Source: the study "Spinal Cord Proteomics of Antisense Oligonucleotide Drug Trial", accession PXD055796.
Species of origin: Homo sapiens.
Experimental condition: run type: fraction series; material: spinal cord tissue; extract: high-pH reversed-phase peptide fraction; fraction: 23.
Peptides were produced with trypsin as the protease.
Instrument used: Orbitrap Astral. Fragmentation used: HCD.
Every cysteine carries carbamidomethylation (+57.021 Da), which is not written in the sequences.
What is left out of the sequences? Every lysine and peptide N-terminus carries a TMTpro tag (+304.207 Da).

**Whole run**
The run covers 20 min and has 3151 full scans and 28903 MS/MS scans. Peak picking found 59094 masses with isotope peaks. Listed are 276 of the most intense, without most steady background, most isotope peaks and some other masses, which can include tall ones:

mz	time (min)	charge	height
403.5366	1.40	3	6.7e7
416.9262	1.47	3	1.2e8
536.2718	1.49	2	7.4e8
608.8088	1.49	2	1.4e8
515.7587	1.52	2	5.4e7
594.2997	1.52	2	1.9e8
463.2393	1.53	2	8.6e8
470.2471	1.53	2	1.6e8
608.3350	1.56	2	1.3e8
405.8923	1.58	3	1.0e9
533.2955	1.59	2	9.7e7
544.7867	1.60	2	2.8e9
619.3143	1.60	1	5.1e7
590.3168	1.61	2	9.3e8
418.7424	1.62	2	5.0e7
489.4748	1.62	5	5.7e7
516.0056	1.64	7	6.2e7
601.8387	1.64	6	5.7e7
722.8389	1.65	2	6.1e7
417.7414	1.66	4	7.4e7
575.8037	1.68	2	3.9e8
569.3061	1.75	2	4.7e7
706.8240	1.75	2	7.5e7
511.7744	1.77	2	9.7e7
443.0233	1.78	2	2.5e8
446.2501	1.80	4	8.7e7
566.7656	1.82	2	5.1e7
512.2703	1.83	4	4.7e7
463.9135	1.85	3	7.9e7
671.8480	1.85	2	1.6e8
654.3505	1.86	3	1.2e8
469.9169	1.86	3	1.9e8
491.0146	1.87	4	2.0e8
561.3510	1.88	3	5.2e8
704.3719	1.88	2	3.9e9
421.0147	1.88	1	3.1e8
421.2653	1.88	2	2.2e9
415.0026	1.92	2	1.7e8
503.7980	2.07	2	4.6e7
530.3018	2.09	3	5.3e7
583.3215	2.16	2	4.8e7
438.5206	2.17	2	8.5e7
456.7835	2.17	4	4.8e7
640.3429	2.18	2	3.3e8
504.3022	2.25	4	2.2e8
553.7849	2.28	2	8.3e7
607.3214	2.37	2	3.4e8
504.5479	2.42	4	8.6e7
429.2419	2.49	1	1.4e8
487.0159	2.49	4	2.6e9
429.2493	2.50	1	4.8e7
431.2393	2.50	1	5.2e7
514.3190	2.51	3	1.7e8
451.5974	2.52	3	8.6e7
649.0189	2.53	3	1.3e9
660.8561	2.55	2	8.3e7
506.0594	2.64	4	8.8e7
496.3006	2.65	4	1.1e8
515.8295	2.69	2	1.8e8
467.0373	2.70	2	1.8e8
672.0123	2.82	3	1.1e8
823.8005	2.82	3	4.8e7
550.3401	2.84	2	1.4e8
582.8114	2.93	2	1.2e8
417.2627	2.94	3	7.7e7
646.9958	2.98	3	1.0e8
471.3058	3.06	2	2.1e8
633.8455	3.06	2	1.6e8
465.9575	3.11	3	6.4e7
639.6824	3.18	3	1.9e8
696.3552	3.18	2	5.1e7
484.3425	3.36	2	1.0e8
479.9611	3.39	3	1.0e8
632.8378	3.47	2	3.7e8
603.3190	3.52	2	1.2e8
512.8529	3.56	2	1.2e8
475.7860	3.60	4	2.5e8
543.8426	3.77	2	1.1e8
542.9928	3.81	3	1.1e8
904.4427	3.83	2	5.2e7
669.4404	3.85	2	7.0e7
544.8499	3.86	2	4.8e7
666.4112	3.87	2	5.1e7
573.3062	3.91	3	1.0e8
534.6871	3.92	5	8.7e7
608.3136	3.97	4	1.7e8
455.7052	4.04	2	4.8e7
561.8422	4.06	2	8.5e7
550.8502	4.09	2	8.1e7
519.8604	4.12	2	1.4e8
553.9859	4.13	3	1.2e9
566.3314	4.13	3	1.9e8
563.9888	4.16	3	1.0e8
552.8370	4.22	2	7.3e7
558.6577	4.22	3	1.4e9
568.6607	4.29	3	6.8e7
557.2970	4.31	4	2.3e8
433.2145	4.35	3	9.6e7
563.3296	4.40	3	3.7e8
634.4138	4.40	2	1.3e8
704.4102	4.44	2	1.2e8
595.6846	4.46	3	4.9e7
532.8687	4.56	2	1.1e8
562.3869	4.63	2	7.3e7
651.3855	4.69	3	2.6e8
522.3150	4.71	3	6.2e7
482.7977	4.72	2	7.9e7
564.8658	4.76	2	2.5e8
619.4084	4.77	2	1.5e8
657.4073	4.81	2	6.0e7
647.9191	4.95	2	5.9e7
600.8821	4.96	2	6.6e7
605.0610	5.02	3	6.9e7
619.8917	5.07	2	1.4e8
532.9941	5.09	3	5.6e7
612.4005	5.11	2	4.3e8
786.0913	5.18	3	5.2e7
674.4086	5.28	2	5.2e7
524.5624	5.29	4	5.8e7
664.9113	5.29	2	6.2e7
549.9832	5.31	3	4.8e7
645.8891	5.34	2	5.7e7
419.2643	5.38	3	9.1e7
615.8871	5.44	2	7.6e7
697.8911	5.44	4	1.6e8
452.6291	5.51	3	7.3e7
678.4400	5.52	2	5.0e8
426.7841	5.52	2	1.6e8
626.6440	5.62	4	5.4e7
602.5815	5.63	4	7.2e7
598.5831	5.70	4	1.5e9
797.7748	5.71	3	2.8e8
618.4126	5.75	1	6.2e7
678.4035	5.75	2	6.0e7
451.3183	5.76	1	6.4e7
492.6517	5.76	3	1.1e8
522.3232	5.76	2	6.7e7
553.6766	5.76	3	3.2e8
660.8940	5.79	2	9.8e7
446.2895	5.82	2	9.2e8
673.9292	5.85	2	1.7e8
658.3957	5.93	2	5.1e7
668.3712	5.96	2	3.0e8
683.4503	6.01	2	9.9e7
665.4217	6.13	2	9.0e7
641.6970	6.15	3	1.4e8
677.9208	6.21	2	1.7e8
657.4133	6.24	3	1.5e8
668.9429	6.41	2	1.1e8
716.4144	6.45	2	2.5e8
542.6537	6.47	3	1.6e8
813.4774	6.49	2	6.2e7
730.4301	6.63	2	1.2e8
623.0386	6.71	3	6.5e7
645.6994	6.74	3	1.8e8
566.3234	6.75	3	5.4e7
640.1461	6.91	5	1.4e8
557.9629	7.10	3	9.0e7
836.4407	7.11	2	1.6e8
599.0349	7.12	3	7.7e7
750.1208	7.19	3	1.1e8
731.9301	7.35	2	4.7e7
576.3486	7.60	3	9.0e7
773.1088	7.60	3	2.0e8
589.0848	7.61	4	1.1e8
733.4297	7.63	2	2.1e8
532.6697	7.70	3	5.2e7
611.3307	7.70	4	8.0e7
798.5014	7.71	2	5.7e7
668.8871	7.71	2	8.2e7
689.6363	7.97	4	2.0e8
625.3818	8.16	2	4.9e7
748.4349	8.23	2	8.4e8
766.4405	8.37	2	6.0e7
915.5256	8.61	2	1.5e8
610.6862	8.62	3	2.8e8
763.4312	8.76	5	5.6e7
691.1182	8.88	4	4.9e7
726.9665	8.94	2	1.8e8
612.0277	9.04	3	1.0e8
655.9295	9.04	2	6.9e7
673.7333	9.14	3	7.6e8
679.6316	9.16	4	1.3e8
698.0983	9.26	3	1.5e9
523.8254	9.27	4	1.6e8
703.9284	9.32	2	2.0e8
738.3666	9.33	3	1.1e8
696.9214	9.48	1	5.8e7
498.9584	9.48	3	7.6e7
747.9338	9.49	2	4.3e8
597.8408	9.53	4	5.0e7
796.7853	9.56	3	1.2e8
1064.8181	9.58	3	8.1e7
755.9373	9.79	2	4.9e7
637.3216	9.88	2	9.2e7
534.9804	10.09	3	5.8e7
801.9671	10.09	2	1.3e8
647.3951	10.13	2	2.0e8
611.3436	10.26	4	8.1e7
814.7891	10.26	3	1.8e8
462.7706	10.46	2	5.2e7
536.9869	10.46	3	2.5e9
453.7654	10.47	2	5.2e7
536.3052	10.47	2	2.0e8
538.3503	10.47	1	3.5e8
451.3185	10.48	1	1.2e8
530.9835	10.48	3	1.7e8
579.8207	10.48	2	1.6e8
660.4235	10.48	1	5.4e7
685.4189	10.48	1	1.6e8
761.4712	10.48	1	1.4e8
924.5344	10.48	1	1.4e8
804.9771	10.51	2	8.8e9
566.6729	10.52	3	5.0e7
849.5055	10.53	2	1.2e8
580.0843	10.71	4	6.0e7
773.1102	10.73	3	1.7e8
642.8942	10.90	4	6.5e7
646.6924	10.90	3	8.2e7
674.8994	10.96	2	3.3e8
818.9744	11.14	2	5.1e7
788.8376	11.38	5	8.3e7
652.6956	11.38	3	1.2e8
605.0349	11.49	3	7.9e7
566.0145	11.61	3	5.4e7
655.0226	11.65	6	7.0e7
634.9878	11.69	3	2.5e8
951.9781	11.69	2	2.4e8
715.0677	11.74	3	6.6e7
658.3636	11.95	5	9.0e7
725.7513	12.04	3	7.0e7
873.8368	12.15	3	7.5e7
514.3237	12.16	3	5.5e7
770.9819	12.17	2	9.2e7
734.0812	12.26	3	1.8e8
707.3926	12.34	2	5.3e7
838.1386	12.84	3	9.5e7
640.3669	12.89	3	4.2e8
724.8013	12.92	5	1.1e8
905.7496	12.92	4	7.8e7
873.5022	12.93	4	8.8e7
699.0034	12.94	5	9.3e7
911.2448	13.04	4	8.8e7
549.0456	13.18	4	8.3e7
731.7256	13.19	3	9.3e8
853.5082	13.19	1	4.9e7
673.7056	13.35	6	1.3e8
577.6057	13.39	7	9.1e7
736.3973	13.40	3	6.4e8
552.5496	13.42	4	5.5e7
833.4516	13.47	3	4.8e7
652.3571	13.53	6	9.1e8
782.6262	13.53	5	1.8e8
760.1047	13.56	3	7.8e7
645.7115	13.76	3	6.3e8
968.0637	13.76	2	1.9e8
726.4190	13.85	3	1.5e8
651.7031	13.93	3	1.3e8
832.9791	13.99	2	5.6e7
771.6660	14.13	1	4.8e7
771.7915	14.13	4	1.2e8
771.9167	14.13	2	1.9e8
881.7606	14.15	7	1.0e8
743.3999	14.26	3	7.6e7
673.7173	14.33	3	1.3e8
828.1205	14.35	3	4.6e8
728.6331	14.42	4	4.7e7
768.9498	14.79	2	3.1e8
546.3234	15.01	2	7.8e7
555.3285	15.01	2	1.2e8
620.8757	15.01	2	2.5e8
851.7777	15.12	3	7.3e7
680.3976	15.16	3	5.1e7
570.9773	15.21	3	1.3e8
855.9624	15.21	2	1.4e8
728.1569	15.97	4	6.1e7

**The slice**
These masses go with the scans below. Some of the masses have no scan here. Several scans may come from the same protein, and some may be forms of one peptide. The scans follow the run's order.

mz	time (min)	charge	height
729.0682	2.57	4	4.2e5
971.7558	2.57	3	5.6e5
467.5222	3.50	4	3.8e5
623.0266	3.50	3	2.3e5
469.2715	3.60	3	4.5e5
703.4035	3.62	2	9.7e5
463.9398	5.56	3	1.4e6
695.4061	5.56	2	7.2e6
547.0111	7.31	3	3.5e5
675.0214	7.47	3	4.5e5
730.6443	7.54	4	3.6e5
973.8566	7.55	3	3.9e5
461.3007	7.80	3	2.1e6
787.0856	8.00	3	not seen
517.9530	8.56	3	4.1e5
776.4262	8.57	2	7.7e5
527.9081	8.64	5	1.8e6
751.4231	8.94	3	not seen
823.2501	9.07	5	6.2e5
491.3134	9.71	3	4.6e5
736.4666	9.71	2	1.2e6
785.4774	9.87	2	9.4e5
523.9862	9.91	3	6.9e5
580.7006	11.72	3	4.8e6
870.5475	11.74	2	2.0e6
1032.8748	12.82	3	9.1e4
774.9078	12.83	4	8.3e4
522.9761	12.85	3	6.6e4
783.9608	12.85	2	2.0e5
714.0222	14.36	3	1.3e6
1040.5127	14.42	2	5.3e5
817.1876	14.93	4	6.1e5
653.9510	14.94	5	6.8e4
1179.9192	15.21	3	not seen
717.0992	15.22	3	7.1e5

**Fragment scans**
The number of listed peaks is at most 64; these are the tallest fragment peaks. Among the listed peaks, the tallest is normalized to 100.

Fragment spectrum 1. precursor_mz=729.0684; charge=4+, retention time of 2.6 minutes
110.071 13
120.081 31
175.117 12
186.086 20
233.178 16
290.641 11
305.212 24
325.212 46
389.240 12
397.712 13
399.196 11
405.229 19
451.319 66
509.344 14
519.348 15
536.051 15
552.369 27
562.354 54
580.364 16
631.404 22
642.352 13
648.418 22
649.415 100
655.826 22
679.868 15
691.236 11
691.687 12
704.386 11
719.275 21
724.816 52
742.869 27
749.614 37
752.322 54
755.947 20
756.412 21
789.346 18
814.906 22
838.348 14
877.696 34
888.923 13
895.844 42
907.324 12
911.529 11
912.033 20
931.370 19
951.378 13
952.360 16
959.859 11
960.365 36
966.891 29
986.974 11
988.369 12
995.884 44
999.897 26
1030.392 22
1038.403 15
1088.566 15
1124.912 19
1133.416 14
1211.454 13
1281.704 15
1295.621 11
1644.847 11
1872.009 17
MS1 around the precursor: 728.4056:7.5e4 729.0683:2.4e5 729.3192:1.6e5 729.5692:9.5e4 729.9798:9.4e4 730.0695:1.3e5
Peak labels:
y3	649.415
y1	451.319
b4	752.322
parent-NH3⁴⁺	724.816
y3²⁺	325.212
b14²⁺	995.884
b12²⁺	895.844
b13²⁺	960.365
immonium F	120.081
y2	552.369
whole tag	305.212
y3-H2O	631.404
y4²⁺	405.229
b11²⁺	838.348
b13-H2O²⁺	951.378
Shortlist:
  CDGDFDCEDRTDEANCPTK | 99%

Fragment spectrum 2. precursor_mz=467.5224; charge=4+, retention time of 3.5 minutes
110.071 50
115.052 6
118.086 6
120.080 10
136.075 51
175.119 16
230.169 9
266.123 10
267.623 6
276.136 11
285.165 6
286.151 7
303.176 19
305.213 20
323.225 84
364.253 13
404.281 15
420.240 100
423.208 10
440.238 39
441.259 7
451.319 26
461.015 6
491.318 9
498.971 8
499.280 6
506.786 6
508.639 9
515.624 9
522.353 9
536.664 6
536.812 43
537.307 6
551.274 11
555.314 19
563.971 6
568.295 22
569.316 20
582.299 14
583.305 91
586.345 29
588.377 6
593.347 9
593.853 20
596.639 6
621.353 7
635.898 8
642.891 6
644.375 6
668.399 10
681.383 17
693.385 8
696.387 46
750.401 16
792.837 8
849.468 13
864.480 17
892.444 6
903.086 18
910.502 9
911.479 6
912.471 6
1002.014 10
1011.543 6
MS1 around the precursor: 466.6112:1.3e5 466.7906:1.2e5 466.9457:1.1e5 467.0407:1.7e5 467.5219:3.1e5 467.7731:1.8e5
Peak labels:
immonium H	110.071
y3	440.238
y4	568.295
b7²⁺	593.853
whole tag	305.213
y2	303.176
y5	681.383
y1	175.119
y4-NH3²⁺	276.136
y4-NH3	551.274
immonium F	120.080
y3-NH3	423.208
y2-NH3	286.151
y2-H2O	285.165
b6²⁺	537.307
Shortlist:
  FSQRIHLIQHQR | 95%

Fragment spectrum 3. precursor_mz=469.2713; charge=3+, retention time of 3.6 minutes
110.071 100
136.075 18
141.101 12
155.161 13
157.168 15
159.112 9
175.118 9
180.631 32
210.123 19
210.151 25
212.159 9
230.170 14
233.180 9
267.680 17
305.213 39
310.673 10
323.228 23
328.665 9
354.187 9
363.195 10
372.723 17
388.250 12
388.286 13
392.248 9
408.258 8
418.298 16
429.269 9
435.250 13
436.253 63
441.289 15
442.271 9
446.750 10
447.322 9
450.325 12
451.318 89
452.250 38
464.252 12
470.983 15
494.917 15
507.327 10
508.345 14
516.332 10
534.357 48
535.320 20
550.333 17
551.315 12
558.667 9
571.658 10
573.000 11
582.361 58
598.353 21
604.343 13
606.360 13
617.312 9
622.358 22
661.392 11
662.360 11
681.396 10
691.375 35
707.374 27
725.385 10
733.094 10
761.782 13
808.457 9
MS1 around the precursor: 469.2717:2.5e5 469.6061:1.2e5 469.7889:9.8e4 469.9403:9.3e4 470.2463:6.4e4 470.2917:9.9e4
Peak labels:
y1	451.318
b1	436.253
y2-CH4SO	534.357
whole tag	305.213
b4-H2O	691.375
b3	622.358
y2	598.353
b2	535.320
b3-H2O	604.343
a2	507.327
b5	808.457
a1	408.258
Shortlist:
  MVSSVM(ox)K | 98%

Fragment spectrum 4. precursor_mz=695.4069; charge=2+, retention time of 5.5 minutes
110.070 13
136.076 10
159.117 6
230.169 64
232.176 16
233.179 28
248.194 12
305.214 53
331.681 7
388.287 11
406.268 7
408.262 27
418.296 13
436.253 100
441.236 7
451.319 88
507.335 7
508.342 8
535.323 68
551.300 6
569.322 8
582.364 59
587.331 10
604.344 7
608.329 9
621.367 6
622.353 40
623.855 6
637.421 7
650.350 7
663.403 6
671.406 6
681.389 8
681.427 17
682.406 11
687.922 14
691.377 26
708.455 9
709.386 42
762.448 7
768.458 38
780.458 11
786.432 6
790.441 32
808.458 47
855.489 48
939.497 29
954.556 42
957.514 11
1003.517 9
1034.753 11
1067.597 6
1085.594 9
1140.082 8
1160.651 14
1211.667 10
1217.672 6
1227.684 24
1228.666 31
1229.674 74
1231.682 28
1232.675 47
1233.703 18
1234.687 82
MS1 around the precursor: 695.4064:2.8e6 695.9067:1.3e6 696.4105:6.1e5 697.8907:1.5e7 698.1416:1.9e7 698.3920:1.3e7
Relative to scan 3, this peptide measures about 15.99 Da lighter. Shared peaks include that scan's b1, b2, b3, b5 and y1. Shifted by that mass: scan 3's y2 to 582.364.
Peak labels:
b1	436.253
y1	451.319
b2	535.323
y2	582.364
whole tag	305.214
y5	855.489
b5	808.458
y6	954.556
b4	709.386
b3	622.353
y4	768.458
b5-H2O	790.441
b6	939.497
a1	408.262
b4-H2O	691.377
y3	681.427
a5	780.458
a4	681.389
b3-H2O	604.344
Shortlist:
  MVSSVMK | 99%

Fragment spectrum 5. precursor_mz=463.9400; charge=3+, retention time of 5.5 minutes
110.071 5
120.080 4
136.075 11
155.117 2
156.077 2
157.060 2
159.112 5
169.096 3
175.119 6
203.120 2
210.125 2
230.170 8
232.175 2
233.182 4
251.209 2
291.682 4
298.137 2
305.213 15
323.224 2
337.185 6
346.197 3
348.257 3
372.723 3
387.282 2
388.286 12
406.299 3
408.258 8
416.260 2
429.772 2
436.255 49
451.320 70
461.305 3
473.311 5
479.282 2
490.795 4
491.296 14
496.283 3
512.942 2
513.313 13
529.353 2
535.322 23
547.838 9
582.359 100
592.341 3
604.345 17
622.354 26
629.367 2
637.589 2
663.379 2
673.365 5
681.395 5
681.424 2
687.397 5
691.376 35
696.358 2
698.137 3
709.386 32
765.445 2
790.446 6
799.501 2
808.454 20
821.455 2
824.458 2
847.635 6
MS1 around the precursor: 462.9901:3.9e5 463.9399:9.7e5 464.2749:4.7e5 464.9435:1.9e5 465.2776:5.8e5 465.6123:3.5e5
The same neutral mass as scan 4, in a different charge state and at about the same time. Recurring here: scan 4's b1, b2, b3, b4, b5, y1, y2 and y3.
Peak labels:
y2	582.359
y1	451.320
b1	436.255
b4-H2O	691.376
b4	709.386
b3	622.354
b2	535.322
b5	808.454
b3-H2O	604.345
whole tag	305.213
a1	408.258
b5-H2O	790.446
a4	681.395
y2²⁺	291.682
y3	681.424
Shortlist:
  MVSSVMK | 98%

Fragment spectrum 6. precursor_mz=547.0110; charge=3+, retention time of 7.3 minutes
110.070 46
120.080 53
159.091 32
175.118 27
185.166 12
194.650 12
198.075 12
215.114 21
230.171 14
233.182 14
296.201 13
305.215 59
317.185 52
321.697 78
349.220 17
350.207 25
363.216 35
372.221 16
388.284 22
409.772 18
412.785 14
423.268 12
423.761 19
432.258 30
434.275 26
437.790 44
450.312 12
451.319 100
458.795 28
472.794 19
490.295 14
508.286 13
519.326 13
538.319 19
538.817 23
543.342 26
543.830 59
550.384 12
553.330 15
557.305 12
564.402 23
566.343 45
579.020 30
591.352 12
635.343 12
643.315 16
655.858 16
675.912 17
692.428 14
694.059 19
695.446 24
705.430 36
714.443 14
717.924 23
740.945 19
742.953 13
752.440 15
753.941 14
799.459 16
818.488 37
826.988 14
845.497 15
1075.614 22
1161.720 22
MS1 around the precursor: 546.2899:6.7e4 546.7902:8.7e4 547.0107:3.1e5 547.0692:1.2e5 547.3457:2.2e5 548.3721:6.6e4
Peak labels:
y1	451.319
whole tag	305.215
b3²⁺	317.185
y3	695.446
y2	564.402
b7²⁺ iso1	538.817
b7	1075.614
b7²⁺	538.319
b6²⁺	472.794
b5²⁺	423.268
Shortlist:
  RGDVLVMLK | 95%

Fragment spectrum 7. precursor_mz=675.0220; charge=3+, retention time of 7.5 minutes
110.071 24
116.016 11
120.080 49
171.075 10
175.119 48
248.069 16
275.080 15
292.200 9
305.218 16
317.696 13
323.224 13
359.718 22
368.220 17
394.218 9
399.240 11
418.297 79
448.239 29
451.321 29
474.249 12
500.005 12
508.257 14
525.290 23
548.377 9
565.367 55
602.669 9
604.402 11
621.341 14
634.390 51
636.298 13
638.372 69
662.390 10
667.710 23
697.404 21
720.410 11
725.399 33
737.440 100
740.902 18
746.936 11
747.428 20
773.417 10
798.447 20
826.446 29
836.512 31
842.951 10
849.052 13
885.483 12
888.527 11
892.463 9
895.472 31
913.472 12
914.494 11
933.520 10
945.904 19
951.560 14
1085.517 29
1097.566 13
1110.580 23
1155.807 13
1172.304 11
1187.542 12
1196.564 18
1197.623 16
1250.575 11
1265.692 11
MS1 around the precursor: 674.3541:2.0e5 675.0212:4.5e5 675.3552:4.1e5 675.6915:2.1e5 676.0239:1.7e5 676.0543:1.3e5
Peak labels:
y6	737.440
b1	418.297
y5	638.372
b2	565.367
immonium F	120.080
y1	175.119
b3	725.399
b5-H2O	895.472
y7	836.512
b4	826.446
immonium H	110.071
y9	1110.580
y4	525.290
a3	697.404
a4	798.447
int SC	248.069
y10	1197.623
int CN	275.080
y5-NH3	621.341
y4-NH3	508.257
b7	1187.542
a5	885.483
b5	913.472
y6-NH3	720.410
y8-NH3	933.520
y3-NH3	394.218
Shortlist:
  LFCTSCNVVLNHVR | 99%

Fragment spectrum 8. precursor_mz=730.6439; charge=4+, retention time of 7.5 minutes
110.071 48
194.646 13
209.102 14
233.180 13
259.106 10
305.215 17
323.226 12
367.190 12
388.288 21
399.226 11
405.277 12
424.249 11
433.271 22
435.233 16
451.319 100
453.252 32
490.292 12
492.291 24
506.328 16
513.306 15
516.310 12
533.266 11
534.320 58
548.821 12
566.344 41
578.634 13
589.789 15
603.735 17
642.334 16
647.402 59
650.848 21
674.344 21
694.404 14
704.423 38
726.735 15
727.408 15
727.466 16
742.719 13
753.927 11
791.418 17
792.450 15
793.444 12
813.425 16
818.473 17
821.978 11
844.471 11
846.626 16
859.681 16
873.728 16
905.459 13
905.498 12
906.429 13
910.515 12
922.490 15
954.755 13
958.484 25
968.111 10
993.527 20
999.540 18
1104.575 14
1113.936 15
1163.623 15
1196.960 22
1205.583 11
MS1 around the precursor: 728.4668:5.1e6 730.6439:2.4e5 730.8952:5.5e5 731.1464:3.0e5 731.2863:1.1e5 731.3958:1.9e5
Peak labels:
y1	451.319
b3	647.402
b2	534.320
immonium H	110.071
y2	566.344
b4	704.423
b1	433.271
y9²⁺	650.848
y6	993.527
b17²⁺	999.540
b5	818.473
y4-NH3	791.418
whole tag	305.215
y9-NH3²⁺	642.334
a2	506.328
y5	922.490
y12²⁺	792.450
y8	1163.623
int HA	209.102
y3	694.404
b19-H2O²⁺	1104.575
y5-NH3	905.459
a1	405.277
b6	905.498
b2-H2O	516.310
b9-H2O	1205.583
Shortlist:
  QTIGNSCGTIGLIHAVANNQDK | 99%

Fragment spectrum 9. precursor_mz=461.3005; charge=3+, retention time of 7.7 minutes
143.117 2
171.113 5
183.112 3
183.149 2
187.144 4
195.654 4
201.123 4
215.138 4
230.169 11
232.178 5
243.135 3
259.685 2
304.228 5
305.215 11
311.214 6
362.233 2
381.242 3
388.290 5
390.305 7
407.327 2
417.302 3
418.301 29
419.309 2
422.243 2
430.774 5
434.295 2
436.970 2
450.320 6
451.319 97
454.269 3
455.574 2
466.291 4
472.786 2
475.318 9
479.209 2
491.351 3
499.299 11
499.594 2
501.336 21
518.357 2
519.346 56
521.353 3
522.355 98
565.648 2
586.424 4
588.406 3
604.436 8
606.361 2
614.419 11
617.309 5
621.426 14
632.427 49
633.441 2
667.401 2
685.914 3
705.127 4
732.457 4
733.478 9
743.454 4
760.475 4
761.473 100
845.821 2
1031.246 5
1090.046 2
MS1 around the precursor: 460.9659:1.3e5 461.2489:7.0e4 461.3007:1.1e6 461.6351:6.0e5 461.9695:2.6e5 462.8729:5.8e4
Peak labels:
b4	761.473
y2	522.355
y1	451.319
b2	519.346
b3	632.427
b1	418.301
b2-H2O	501.336
y3	621.426
whole tag	305.215
b3-H2O	614.419
a4	733.478
a3	604.436
a1	390.305
y3²⁺	311.214
int VA	171.113
y4-H2O	732.457
int TL	215.138
b4-H2O	743.454
int TL-CO	187.144
int LE	243.135
a2	491.351
y1-NH3	434.295
int VA-CO	143.117
Shortlist:
  ITLEVAK | 99%

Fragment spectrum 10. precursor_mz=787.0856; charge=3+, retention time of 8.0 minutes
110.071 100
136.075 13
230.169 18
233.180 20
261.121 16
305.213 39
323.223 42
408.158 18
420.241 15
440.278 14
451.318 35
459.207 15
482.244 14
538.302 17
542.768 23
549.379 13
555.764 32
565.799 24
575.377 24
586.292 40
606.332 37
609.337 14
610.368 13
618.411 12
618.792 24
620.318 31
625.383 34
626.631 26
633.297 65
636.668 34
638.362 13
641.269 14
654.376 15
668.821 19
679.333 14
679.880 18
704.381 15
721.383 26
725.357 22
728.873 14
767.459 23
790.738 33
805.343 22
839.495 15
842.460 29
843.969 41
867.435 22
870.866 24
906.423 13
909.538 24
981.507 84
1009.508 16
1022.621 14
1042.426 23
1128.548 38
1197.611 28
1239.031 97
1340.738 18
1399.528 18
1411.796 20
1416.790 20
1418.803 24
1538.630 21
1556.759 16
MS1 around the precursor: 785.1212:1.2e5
Peak labels:
immonium H	110.071
b5	981.507
b7²⁺	633.297
whole tag	305.213
b6	1128.548
y1	451.318
y3	625.383
b3	721.383
y7	909.538
y5	767.459
b13²⁺	867.435
b9²⁺	725.357
b8²⁺	668.821
int PYM(ox)	408.158
y8	1022.621
immonium Y	136.075
Shortlist:
  WETPYM(ox)HALAAAASSK at M+1 | 98%

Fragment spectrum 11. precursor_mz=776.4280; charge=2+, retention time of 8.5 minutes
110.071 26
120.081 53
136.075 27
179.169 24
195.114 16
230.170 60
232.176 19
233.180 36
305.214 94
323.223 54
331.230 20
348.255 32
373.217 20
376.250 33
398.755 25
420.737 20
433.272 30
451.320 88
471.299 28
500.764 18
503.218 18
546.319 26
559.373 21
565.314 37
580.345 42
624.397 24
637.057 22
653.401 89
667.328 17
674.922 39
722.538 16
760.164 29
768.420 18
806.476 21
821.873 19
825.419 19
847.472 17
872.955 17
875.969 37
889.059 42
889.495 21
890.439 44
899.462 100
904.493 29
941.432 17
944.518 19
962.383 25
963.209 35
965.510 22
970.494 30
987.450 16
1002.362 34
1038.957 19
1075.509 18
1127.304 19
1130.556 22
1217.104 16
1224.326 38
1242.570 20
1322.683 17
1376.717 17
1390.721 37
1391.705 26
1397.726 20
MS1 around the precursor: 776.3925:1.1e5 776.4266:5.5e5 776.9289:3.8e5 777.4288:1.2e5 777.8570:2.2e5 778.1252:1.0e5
Peak labels:
b6	899.462
whole tag	305.214
y3	653.401
y1	451.320
immonium F	120.081
b3	580.345
b1	376.250
a1	348.255
b7	970.494
b2	433.272
y4	768.420
Shortlist:
  AGFFGDAMK | 99%

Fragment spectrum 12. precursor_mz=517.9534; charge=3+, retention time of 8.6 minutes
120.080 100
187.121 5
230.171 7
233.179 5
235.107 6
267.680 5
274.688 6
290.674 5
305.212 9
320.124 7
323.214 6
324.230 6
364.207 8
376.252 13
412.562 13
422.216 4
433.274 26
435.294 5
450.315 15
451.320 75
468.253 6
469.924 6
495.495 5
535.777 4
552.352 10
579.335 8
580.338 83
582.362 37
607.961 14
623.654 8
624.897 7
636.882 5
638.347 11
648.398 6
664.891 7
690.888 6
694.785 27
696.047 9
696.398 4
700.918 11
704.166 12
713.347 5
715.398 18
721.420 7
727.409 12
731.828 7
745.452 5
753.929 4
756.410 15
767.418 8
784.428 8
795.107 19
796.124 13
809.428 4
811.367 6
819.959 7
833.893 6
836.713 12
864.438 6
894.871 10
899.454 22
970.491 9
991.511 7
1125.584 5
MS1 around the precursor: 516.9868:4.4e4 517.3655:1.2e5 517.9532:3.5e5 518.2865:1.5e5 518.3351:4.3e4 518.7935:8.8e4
The same neutral mass as scan 11, in a different charge state and at about the same time. The peaks in common include that scan's b1, b2, b3, b6, b7 and y1.
Peak labels:
immonium F	120.080
b3	580.338
y1	451.320
y2	582.362
b2	433.274
b6	899.454
b1	376.252
b4	727.409
a3	552.352
b7	970.491
whole tag	305.212
b5	784.428
int FGD	320.124
Shortlist:
  AGFFGDAMK | 99%

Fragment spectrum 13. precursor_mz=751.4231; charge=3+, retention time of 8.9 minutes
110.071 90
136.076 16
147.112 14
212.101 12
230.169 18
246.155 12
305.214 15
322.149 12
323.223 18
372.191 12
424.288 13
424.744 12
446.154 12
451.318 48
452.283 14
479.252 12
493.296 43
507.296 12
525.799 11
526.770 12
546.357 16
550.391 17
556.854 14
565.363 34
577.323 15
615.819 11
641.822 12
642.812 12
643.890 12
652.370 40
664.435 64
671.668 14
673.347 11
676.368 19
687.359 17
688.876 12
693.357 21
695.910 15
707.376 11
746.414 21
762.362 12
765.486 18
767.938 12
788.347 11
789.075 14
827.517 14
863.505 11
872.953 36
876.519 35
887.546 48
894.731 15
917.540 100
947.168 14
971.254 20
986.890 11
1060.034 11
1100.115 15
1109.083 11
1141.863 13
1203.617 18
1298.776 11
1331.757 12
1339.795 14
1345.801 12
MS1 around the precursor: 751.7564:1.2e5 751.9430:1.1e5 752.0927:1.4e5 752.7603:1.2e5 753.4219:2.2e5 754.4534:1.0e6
Peak labels:
immonium H	110.071
b3	664.435
y1	451.318
b5	876.519
b2	565.363
b9²⁺	687.359
y2	550.391
whole tag	305.214
b1	452.283
a1	424.288
y9²⁺	688.876
b6²⁺	507.296
Shortlist:
  FLVPDHVNM(ox)SELVK | 99%

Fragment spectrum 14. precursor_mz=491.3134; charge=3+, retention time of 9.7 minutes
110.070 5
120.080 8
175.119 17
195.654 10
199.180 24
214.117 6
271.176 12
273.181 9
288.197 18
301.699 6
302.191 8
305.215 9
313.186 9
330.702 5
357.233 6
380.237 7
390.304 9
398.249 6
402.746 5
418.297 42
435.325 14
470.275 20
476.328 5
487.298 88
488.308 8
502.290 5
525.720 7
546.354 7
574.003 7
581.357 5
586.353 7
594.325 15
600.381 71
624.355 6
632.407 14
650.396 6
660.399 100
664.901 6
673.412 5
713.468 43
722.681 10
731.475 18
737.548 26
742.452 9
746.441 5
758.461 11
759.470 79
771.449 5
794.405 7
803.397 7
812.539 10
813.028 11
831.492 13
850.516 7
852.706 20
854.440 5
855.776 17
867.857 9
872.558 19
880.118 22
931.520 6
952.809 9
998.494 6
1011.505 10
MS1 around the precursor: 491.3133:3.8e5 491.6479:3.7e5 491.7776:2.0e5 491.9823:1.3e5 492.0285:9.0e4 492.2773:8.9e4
Peak labels:
b4	660.399
y4	487.298
b5	759.470
y5	600.381
y6	713.468
b1	418.297
y4-NH3	470.275
b6	872.558
a5	731.475
y1	175.119
a4	632.407
y2-NH3	271.176
y7	812.539
int LAQ	313.186
whole tag	305.215
b5-NH3	742.452
a1	390.304
b2	546.354
b3-NH3	586.353
y3-H2O	398.249
int GGV	214.117
y6²⁺	357.233
Shortlist:
  LQGGVLLAQIR | 99%

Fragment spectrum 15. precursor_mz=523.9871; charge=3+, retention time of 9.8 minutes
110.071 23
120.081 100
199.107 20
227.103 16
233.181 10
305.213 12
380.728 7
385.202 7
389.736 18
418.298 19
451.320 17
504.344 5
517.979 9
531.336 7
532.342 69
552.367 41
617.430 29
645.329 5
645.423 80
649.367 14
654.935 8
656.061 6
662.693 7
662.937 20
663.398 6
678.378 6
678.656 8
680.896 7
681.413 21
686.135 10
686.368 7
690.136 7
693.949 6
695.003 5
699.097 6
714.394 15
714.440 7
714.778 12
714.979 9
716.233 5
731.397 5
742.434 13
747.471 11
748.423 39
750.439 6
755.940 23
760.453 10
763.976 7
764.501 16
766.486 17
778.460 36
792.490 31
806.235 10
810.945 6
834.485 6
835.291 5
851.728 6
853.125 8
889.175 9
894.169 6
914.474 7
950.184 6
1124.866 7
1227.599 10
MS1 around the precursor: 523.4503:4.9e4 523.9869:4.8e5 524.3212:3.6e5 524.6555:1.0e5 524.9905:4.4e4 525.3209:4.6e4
Peak labels:
immonium F	120.081
b3	645.423
b2	532.342
y2	552.367
y4	778.460
b4	792.490
a3	617.430
y3	681.413
int PE-CO	199.107
b1	418.298
y4²⁺	389.736
y1	451.320
a4	764.501
int PE	227.103
whole tag	305.213
y4-H2O	760.453
parent-H2O³⁺	517.979
y4-H2O²⁺	380.728
y3-H2O	663.398
a2	504.344
Shortlist:
  INLFPETK | 99%

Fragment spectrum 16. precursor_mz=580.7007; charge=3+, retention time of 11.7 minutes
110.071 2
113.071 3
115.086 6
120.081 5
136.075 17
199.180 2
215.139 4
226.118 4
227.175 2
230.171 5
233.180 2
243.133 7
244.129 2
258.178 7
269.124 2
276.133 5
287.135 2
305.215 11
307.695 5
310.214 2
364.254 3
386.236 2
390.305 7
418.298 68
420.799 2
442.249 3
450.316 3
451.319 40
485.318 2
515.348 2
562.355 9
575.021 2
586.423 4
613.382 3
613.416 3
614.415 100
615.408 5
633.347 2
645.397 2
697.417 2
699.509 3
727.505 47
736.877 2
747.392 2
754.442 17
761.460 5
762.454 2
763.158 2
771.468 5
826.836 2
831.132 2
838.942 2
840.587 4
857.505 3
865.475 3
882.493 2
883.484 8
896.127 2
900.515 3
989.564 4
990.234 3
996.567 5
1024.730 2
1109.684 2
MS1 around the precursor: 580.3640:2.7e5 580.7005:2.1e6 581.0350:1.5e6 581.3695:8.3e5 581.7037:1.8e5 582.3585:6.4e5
Peak labels:
b3	614.415
b1	418.298
b4	727.505
y1	451.319
y3-NH3	754.442
immonium Y	136.075
whole tag	305.215
y4-NH3	883.484
a1	390.305
int IE	243.133
y2²⁺	307.695
y5-NH3	996.567
y3	771.468
b5	840.587
int IE-CO	215.139
a3	586.423
a4	699.509
y4	900.515
y7²⁺	613.382
y4-NH3²⁺	442.249
int ER(cit)-H2O	269.124
int ER(cit)	287.135
int II-CO	199.180
y4-H2O	882.493
b2	515.348
b7-NH3	1109.684
y3²⁺	386.236
parent-NH3³⁺	575.021
int PVI	310.214
int II	227.175
b8²⁺	645.397
Shortlist:
  IPVIIER(cit)YK | 90%

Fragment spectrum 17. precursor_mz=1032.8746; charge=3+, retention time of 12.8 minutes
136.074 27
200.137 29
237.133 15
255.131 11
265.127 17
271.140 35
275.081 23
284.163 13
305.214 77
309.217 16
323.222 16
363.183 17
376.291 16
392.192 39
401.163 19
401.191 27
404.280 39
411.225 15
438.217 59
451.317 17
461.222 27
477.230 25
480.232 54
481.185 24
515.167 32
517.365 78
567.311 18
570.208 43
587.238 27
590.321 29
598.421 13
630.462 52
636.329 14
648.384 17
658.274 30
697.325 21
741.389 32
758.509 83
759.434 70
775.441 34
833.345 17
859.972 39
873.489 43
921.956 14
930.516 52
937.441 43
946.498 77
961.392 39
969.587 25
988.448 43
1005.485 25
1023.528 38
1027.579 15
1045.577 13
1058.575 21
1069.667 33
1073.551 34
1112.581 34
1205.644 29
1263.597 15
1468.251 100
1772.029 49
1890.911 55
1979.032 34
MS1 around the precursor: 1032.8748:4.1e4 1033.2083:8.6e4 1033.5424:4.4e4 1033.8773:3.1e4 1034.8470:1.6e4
Peak labels:
b4	758.509
b2	517.365
b14²⁺	946.498
whole tag	305.214
y17	1890.911
b3	630.462
y9	930.516
y8	873.489
y17-NH3²⁺	937.441
b1	404.280
b17²⁺	1112.581
b7	1069.667
y11	1205.644
y10	1058.575
y6	648.384
a1	376.291
Shortlist:
  VILQPDVHPGNCWAFQGPQGFAVVR | 90%

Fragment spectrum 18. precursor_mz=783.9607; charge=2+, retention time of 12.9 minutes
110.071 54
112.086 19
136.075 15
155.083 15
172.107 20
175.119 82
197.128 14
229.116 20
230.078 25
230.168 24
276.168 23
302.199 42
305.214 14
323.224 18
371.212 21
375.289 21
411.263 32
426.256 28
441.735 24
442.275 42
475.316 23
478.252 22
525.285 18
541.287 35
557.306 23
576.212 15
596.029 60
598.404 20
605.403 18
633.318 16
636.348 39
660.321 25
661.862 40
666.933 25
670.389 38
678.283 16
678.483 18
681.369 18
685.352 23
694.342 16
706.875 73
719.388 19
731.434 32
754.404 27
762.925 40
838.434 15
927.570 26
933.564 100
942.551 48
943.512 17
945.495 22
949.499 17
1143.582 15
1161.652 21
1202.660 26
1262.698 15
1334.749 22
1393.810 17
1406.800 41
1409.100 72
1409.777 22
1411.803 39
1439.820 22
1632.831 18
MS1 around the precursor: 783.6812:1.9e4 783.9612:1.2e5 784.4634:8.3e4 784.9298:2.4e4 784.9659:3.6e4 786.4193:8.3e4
Peak labels:
y8	933.564
y1	175.119
y4-H2O	442.275
y6-NH3	670.389
y10	1161.652
immonium R-NH3	112.086
whole tag	305.214
Shortlist:
  TLDVFNITIAR | 90%

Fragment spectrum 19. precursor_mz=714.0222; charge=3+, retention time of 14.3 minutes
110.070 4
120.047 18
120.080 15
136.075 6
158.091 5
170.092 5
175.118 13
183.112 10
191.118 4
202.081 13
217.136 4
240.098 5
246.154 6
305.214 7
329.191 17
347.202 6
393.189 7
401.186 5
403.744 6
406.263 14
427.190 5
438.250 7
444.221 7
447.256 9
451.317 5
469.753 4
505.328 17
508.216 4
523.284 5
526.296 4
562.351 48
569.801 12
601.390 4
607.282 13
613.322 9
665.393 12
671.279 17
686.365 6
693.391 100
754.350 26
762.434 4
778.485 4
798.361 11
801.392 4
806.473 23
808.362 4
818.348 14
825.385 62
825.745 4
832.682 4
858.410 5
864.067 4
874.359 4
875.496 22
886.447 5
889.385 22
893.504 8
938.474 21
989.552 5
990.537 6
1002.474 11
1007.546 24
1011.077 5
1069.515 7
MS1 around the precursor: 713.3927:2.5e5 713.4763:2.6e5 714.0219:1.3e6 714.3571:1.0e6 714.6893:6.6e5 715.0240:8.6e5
Peak labels:
b4	693.391
y7-CH4SO	825.385
b3	562.351
y6-CH4SO	754.350
b7	1007.546
b5	806.473
y7	889.385
b6-H2O	875.496
y8-CH4SO	938.474
b2	505.328
y5	671.279
y3-CH4SO	329.191
immonium F	120.080
b1	406.263
y6	818.348
int SN	202.081
y1	175.118
y5-CH4SO	607.282
a4	665.393
y8	1002.474
b6	893.504
y3	393.189
whole tag	305.214
y9-CH4SO	1069.515
y4-CH4SO	444.221
immonium Y	136.075
y2	246.154
y1-NH3	158.091
y4	508.216
Shortlist:
  TVGMLSNMIAFYDM(ox)AR | 99%

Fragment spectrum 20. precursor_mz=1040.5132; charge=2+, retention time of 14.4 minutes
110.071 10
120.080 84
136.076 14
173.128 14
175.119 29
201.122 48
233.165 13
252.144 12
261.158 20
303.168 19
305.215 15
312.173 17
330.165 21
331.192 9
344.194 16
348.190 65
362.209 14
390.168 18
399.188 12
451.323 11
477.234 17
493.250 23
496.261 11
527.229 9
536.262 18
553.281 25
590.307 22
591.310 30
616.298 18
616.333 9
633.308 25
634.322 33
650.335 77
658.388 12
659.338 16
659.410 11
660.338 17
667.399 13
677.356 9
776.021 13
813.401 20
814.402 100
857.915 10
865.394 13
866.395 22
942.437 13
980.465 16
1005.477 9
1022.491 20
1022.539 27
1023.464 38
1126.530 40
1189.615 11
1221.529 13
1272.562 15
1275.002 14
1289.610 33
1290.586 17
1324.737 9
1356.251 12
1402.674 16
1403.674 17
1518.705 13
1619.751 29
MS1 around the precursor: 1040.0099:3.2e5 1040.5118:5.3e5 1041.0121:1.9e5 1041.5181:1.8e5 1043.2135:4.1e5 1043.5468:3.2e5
Peak labels: -
Shortlist: unknown

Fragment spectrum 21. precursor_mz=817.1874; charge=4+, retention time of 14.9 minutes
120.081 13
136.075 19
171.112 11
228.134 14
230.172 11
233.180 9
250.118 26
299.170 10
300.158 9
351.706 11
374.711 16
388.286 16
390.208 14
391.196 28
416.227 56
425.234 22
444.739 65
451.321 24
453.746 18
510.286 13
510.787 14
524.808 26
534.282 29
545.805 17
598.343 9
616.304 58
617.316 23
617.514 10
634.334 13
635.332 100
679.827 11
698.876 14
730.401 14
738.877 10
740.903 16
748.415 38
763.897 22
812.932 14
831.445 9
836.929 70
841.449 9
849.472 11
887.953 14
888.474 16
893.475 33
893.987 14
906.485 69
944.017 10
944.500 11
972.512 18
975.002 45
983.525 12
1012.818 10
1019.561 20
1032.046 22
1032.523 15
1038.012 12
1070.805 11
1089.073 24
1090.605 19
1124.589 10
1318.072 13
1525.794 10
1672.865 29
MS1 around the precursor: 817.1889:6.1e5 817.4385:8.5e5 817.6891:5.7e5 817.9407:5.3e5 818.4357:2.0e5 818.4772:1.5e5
Peak labels:
b4	635.332
y12²⁺	836.929
b7	906.485
y6	616.304
y14²⁺	975.002
b5	748.415
y13²⁺	893.475
y12	1672.865
b3	534.282
int LNY	391.196
y7²⁺	524.808
b4-H2O	617.316
y15²⁺	1032.046
b8	1019.561
immonium Y	136.075
b9	1090.605
b7-H2O	888.474
y4	390.208
int LN	228.134
y10²⁺	698.876
parent-NH3⁴⁺	812.932
b5-H2O	730.401
immonium F	120.081
int GL	171.112
b6	849.472
y11	1525.794
int ALN	299.170
y8²⁺	598.343
b6-H2O	831.445
Shortlist:
  GGN(deam)TLTGLALNYIFENSFKPEAGSR | 95%

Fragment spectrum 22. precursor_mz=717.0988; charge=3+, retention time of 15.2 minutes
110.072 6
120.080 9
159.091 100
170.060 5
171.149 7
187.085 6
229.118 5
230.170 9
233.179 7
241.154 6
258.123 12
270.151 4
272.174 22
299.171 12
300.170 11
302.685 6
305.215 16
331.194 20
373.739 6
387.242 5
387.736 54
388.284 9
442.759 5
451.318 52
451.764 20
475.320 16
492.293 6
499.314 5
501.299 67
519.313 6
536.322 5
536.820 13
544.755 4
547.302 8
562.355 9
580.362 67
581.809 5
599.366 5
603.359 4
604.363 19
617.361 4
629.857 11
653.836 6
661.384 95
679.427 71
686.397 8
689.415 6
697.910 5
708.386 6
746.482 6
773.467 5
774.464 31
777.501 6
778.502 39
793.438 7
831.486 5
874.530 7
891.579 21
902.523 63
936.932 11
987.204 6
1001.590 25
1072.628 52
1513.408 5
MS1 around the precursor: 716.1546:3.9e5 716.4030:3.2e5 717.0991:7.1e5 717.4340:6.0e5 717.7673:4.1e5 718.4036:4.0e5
Peak labels:
immonium W	159.091
b4	661.384
y3	679.427
y2	580.362
b6	902.523
b8	1072.628
y1	451.318
y4	778.502
b5	774.464
b7	1001.590
int WL-CO	272.174
y5	891.579
b3	604.363
whole tag	305.215
b2	475.320
int AW	258.123
int GLQ	299.171
int WL	300.170
y2-H2O	562.355
a6	874.530
y11²⁺	773.467
int VE	229.118
Shortlist:
  GLEGLQVAWLVVEK | 99%

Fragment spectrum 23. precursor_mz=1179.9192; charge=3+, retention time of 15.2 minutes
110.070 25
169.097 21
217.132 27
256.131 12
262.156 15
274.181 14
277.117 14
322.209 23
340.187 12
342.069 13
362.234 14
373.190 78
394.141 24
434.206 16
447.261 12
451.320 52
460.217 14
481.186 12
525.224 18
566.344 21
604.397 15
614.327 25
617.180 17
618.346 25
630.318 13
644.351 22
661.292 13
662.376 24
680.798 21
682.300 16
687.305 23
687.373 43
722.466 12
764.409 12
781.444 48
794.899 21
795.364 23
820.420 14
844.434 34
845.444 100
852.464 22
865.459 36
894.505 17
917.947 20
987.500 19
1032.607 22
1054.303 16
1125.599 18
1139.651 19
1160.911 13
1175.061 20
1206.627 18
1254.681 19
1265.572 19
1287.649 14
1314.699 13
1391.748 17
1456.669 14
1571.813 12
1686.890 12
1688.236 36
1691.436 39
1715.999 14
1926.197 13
Peak labels:
b7	845.444
int LQM	373.190
y1	451.320
y4	781.444
b5	687.373
int PFQLQ	614.327
int MFD	394.141
y5	852.464
y2	566.344
y7	1125.599
y10-NH3	1456.669
b1	362.234
y4-NH3	764.409
int SAP	256.131
b13-H2O	1571.813
Shortlist:
  GPGGNSAPFQLQMFDIVCSTSWANTDK at M+1 | 90%

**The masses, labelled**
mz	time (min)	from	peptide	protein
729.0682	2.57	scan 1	CDGDFDCEDRTDEANCPTK	HSPG2
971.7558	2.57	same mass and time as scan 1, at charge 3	CDGDFDCEDRTDEANCPTK	HSPG2
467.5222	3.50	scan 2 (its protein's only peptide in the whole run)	FSQRIHLIQHQR	ZNF713 (rests on one peptide)
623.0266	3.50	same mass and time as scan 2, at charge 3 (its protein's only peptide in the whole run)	FSQRIHLIQHQR	ZNF713 (rests on one peptide)
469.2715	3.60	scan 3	MVSSVM(ox)K	HPCA (or a close relative)
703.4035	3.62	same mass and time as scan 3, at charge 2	MVSSVM(ox)K	HPCA (or a close relative)
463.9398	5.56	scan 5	MVSSVMK	HPCA (or a close relative)
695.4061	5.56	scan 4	MVSSVMK	HPCA (or a close relative)
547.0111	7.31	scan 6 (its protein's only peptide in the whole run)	RGDVLVMLK	SH3D19 (rests on one peptide)
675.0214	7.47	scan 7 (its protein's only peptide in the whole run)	LFCTSCNVVLNHVR	CGGBP1 (rests on one peptide)
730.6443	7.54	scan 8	QTIGNSCGTIGLIHAVANNQDK	UCHL1
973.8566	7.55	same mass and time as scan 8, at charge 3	QTIGNSCGTIGLIHAVANNQDK	UCHL1
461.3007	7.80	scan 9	ITLEVAK	ATP6V1A
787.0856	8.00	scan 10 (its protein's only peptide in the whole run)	WETPYM(ox)HALAAAASSK at M+1	GAMT (rests on one peptide)
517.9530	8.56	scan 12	AGFFGDAMK	HSPG2
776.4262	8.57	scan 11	AGFFGDAMK	HSPG2
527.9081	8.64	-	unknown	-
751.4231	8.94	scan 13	FLVPDHVNM(ox)SELVK	MAP1LC3A
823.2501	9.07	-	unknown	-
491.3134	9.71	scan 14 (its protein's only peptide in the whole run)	LQGGVLLAQIR	ACP2 (rests on one peptide)
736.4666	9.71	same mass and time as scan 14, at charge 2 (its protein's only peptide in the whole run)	LQGGVLLAQIR	ACP2 (rests on one peptide)
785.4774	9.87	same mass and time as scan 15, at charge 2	INLFPETK	AP2A1
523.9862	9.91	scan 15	INLFPETK	AP2A1
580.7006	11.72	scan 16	IPVIIER(cit)YK	MAP1LC3A (or a close relative)
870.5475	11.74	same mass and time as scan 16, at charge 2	IPVIIER(cit)YK	MAP1LC3A (or a close relative)
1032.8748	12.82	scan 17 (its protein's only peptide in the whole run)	VILQPDVHPGNCWAFQGPQGFAVVR	SUN2 (rests on one peptide)
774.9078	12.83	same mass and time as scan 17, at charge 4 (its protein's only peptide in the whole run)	VILQPDVHPGNCWAFQGPQGFAVVR	SUN2 (rests on one peptide)
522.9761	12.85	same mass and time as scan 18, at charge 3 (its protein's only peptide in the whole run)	TLDVFNITIAR	VPS13A (rests on one peptide)
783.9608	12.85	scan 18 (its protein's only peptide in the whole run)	TLDVFNITIAR	VPS13A (rests on one peptide)
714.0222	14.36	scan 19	TVGMLSNMIAFYDM(ox)AR	ATP6V1A
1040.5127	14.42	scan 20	unknown	-
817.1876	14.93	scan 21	GGN(deam)TLTGLALNYIFENSFKPEAGSR	COL14A1
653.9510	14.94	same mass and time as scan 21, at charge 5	GGN(deam)TLTGLALNYIFENSFKPEAGSR	COL14A1
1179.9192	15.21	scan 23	GPGGNSAPFQLQMFDIVCSTSWANTDK at M+1	COL14A1
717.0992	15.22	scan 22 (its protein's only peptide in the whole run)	GLEGLQVAWLVVEK	MAP3K20 (rests on one peptide)

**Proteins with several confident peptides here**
- Scans 1, 11 and 12: 2 peptides of Basement membrane-specific heparan sulfate proteoglycan core protein (HSPG2, P98160). These scans cover residues 344-362 and 797-805 of its 4391 residues.
- Scans 9 and 19: 2 peptides of V-type proton ATPase catalytic subunit A (ATP6V1A, P38606). These scans cover residues 507-513 and 537-552 of its 617 residues.
- Scans 13 and 16: 2 peptides of Microtubule-associated protein 1 light chain 3 alpha (MAP1LC3A, Q9H492). These scans cover residues 31-39 and 52-65 of its 121 residues. 1 of the peptides could also come from a close relative.
- Scans 21 and 23: 2 peptides of Collagen alpha-1(XIV) chain (COL14A1, Q05707). These scans cover residues 232-256 and 1405-1431 of its 1796 residues.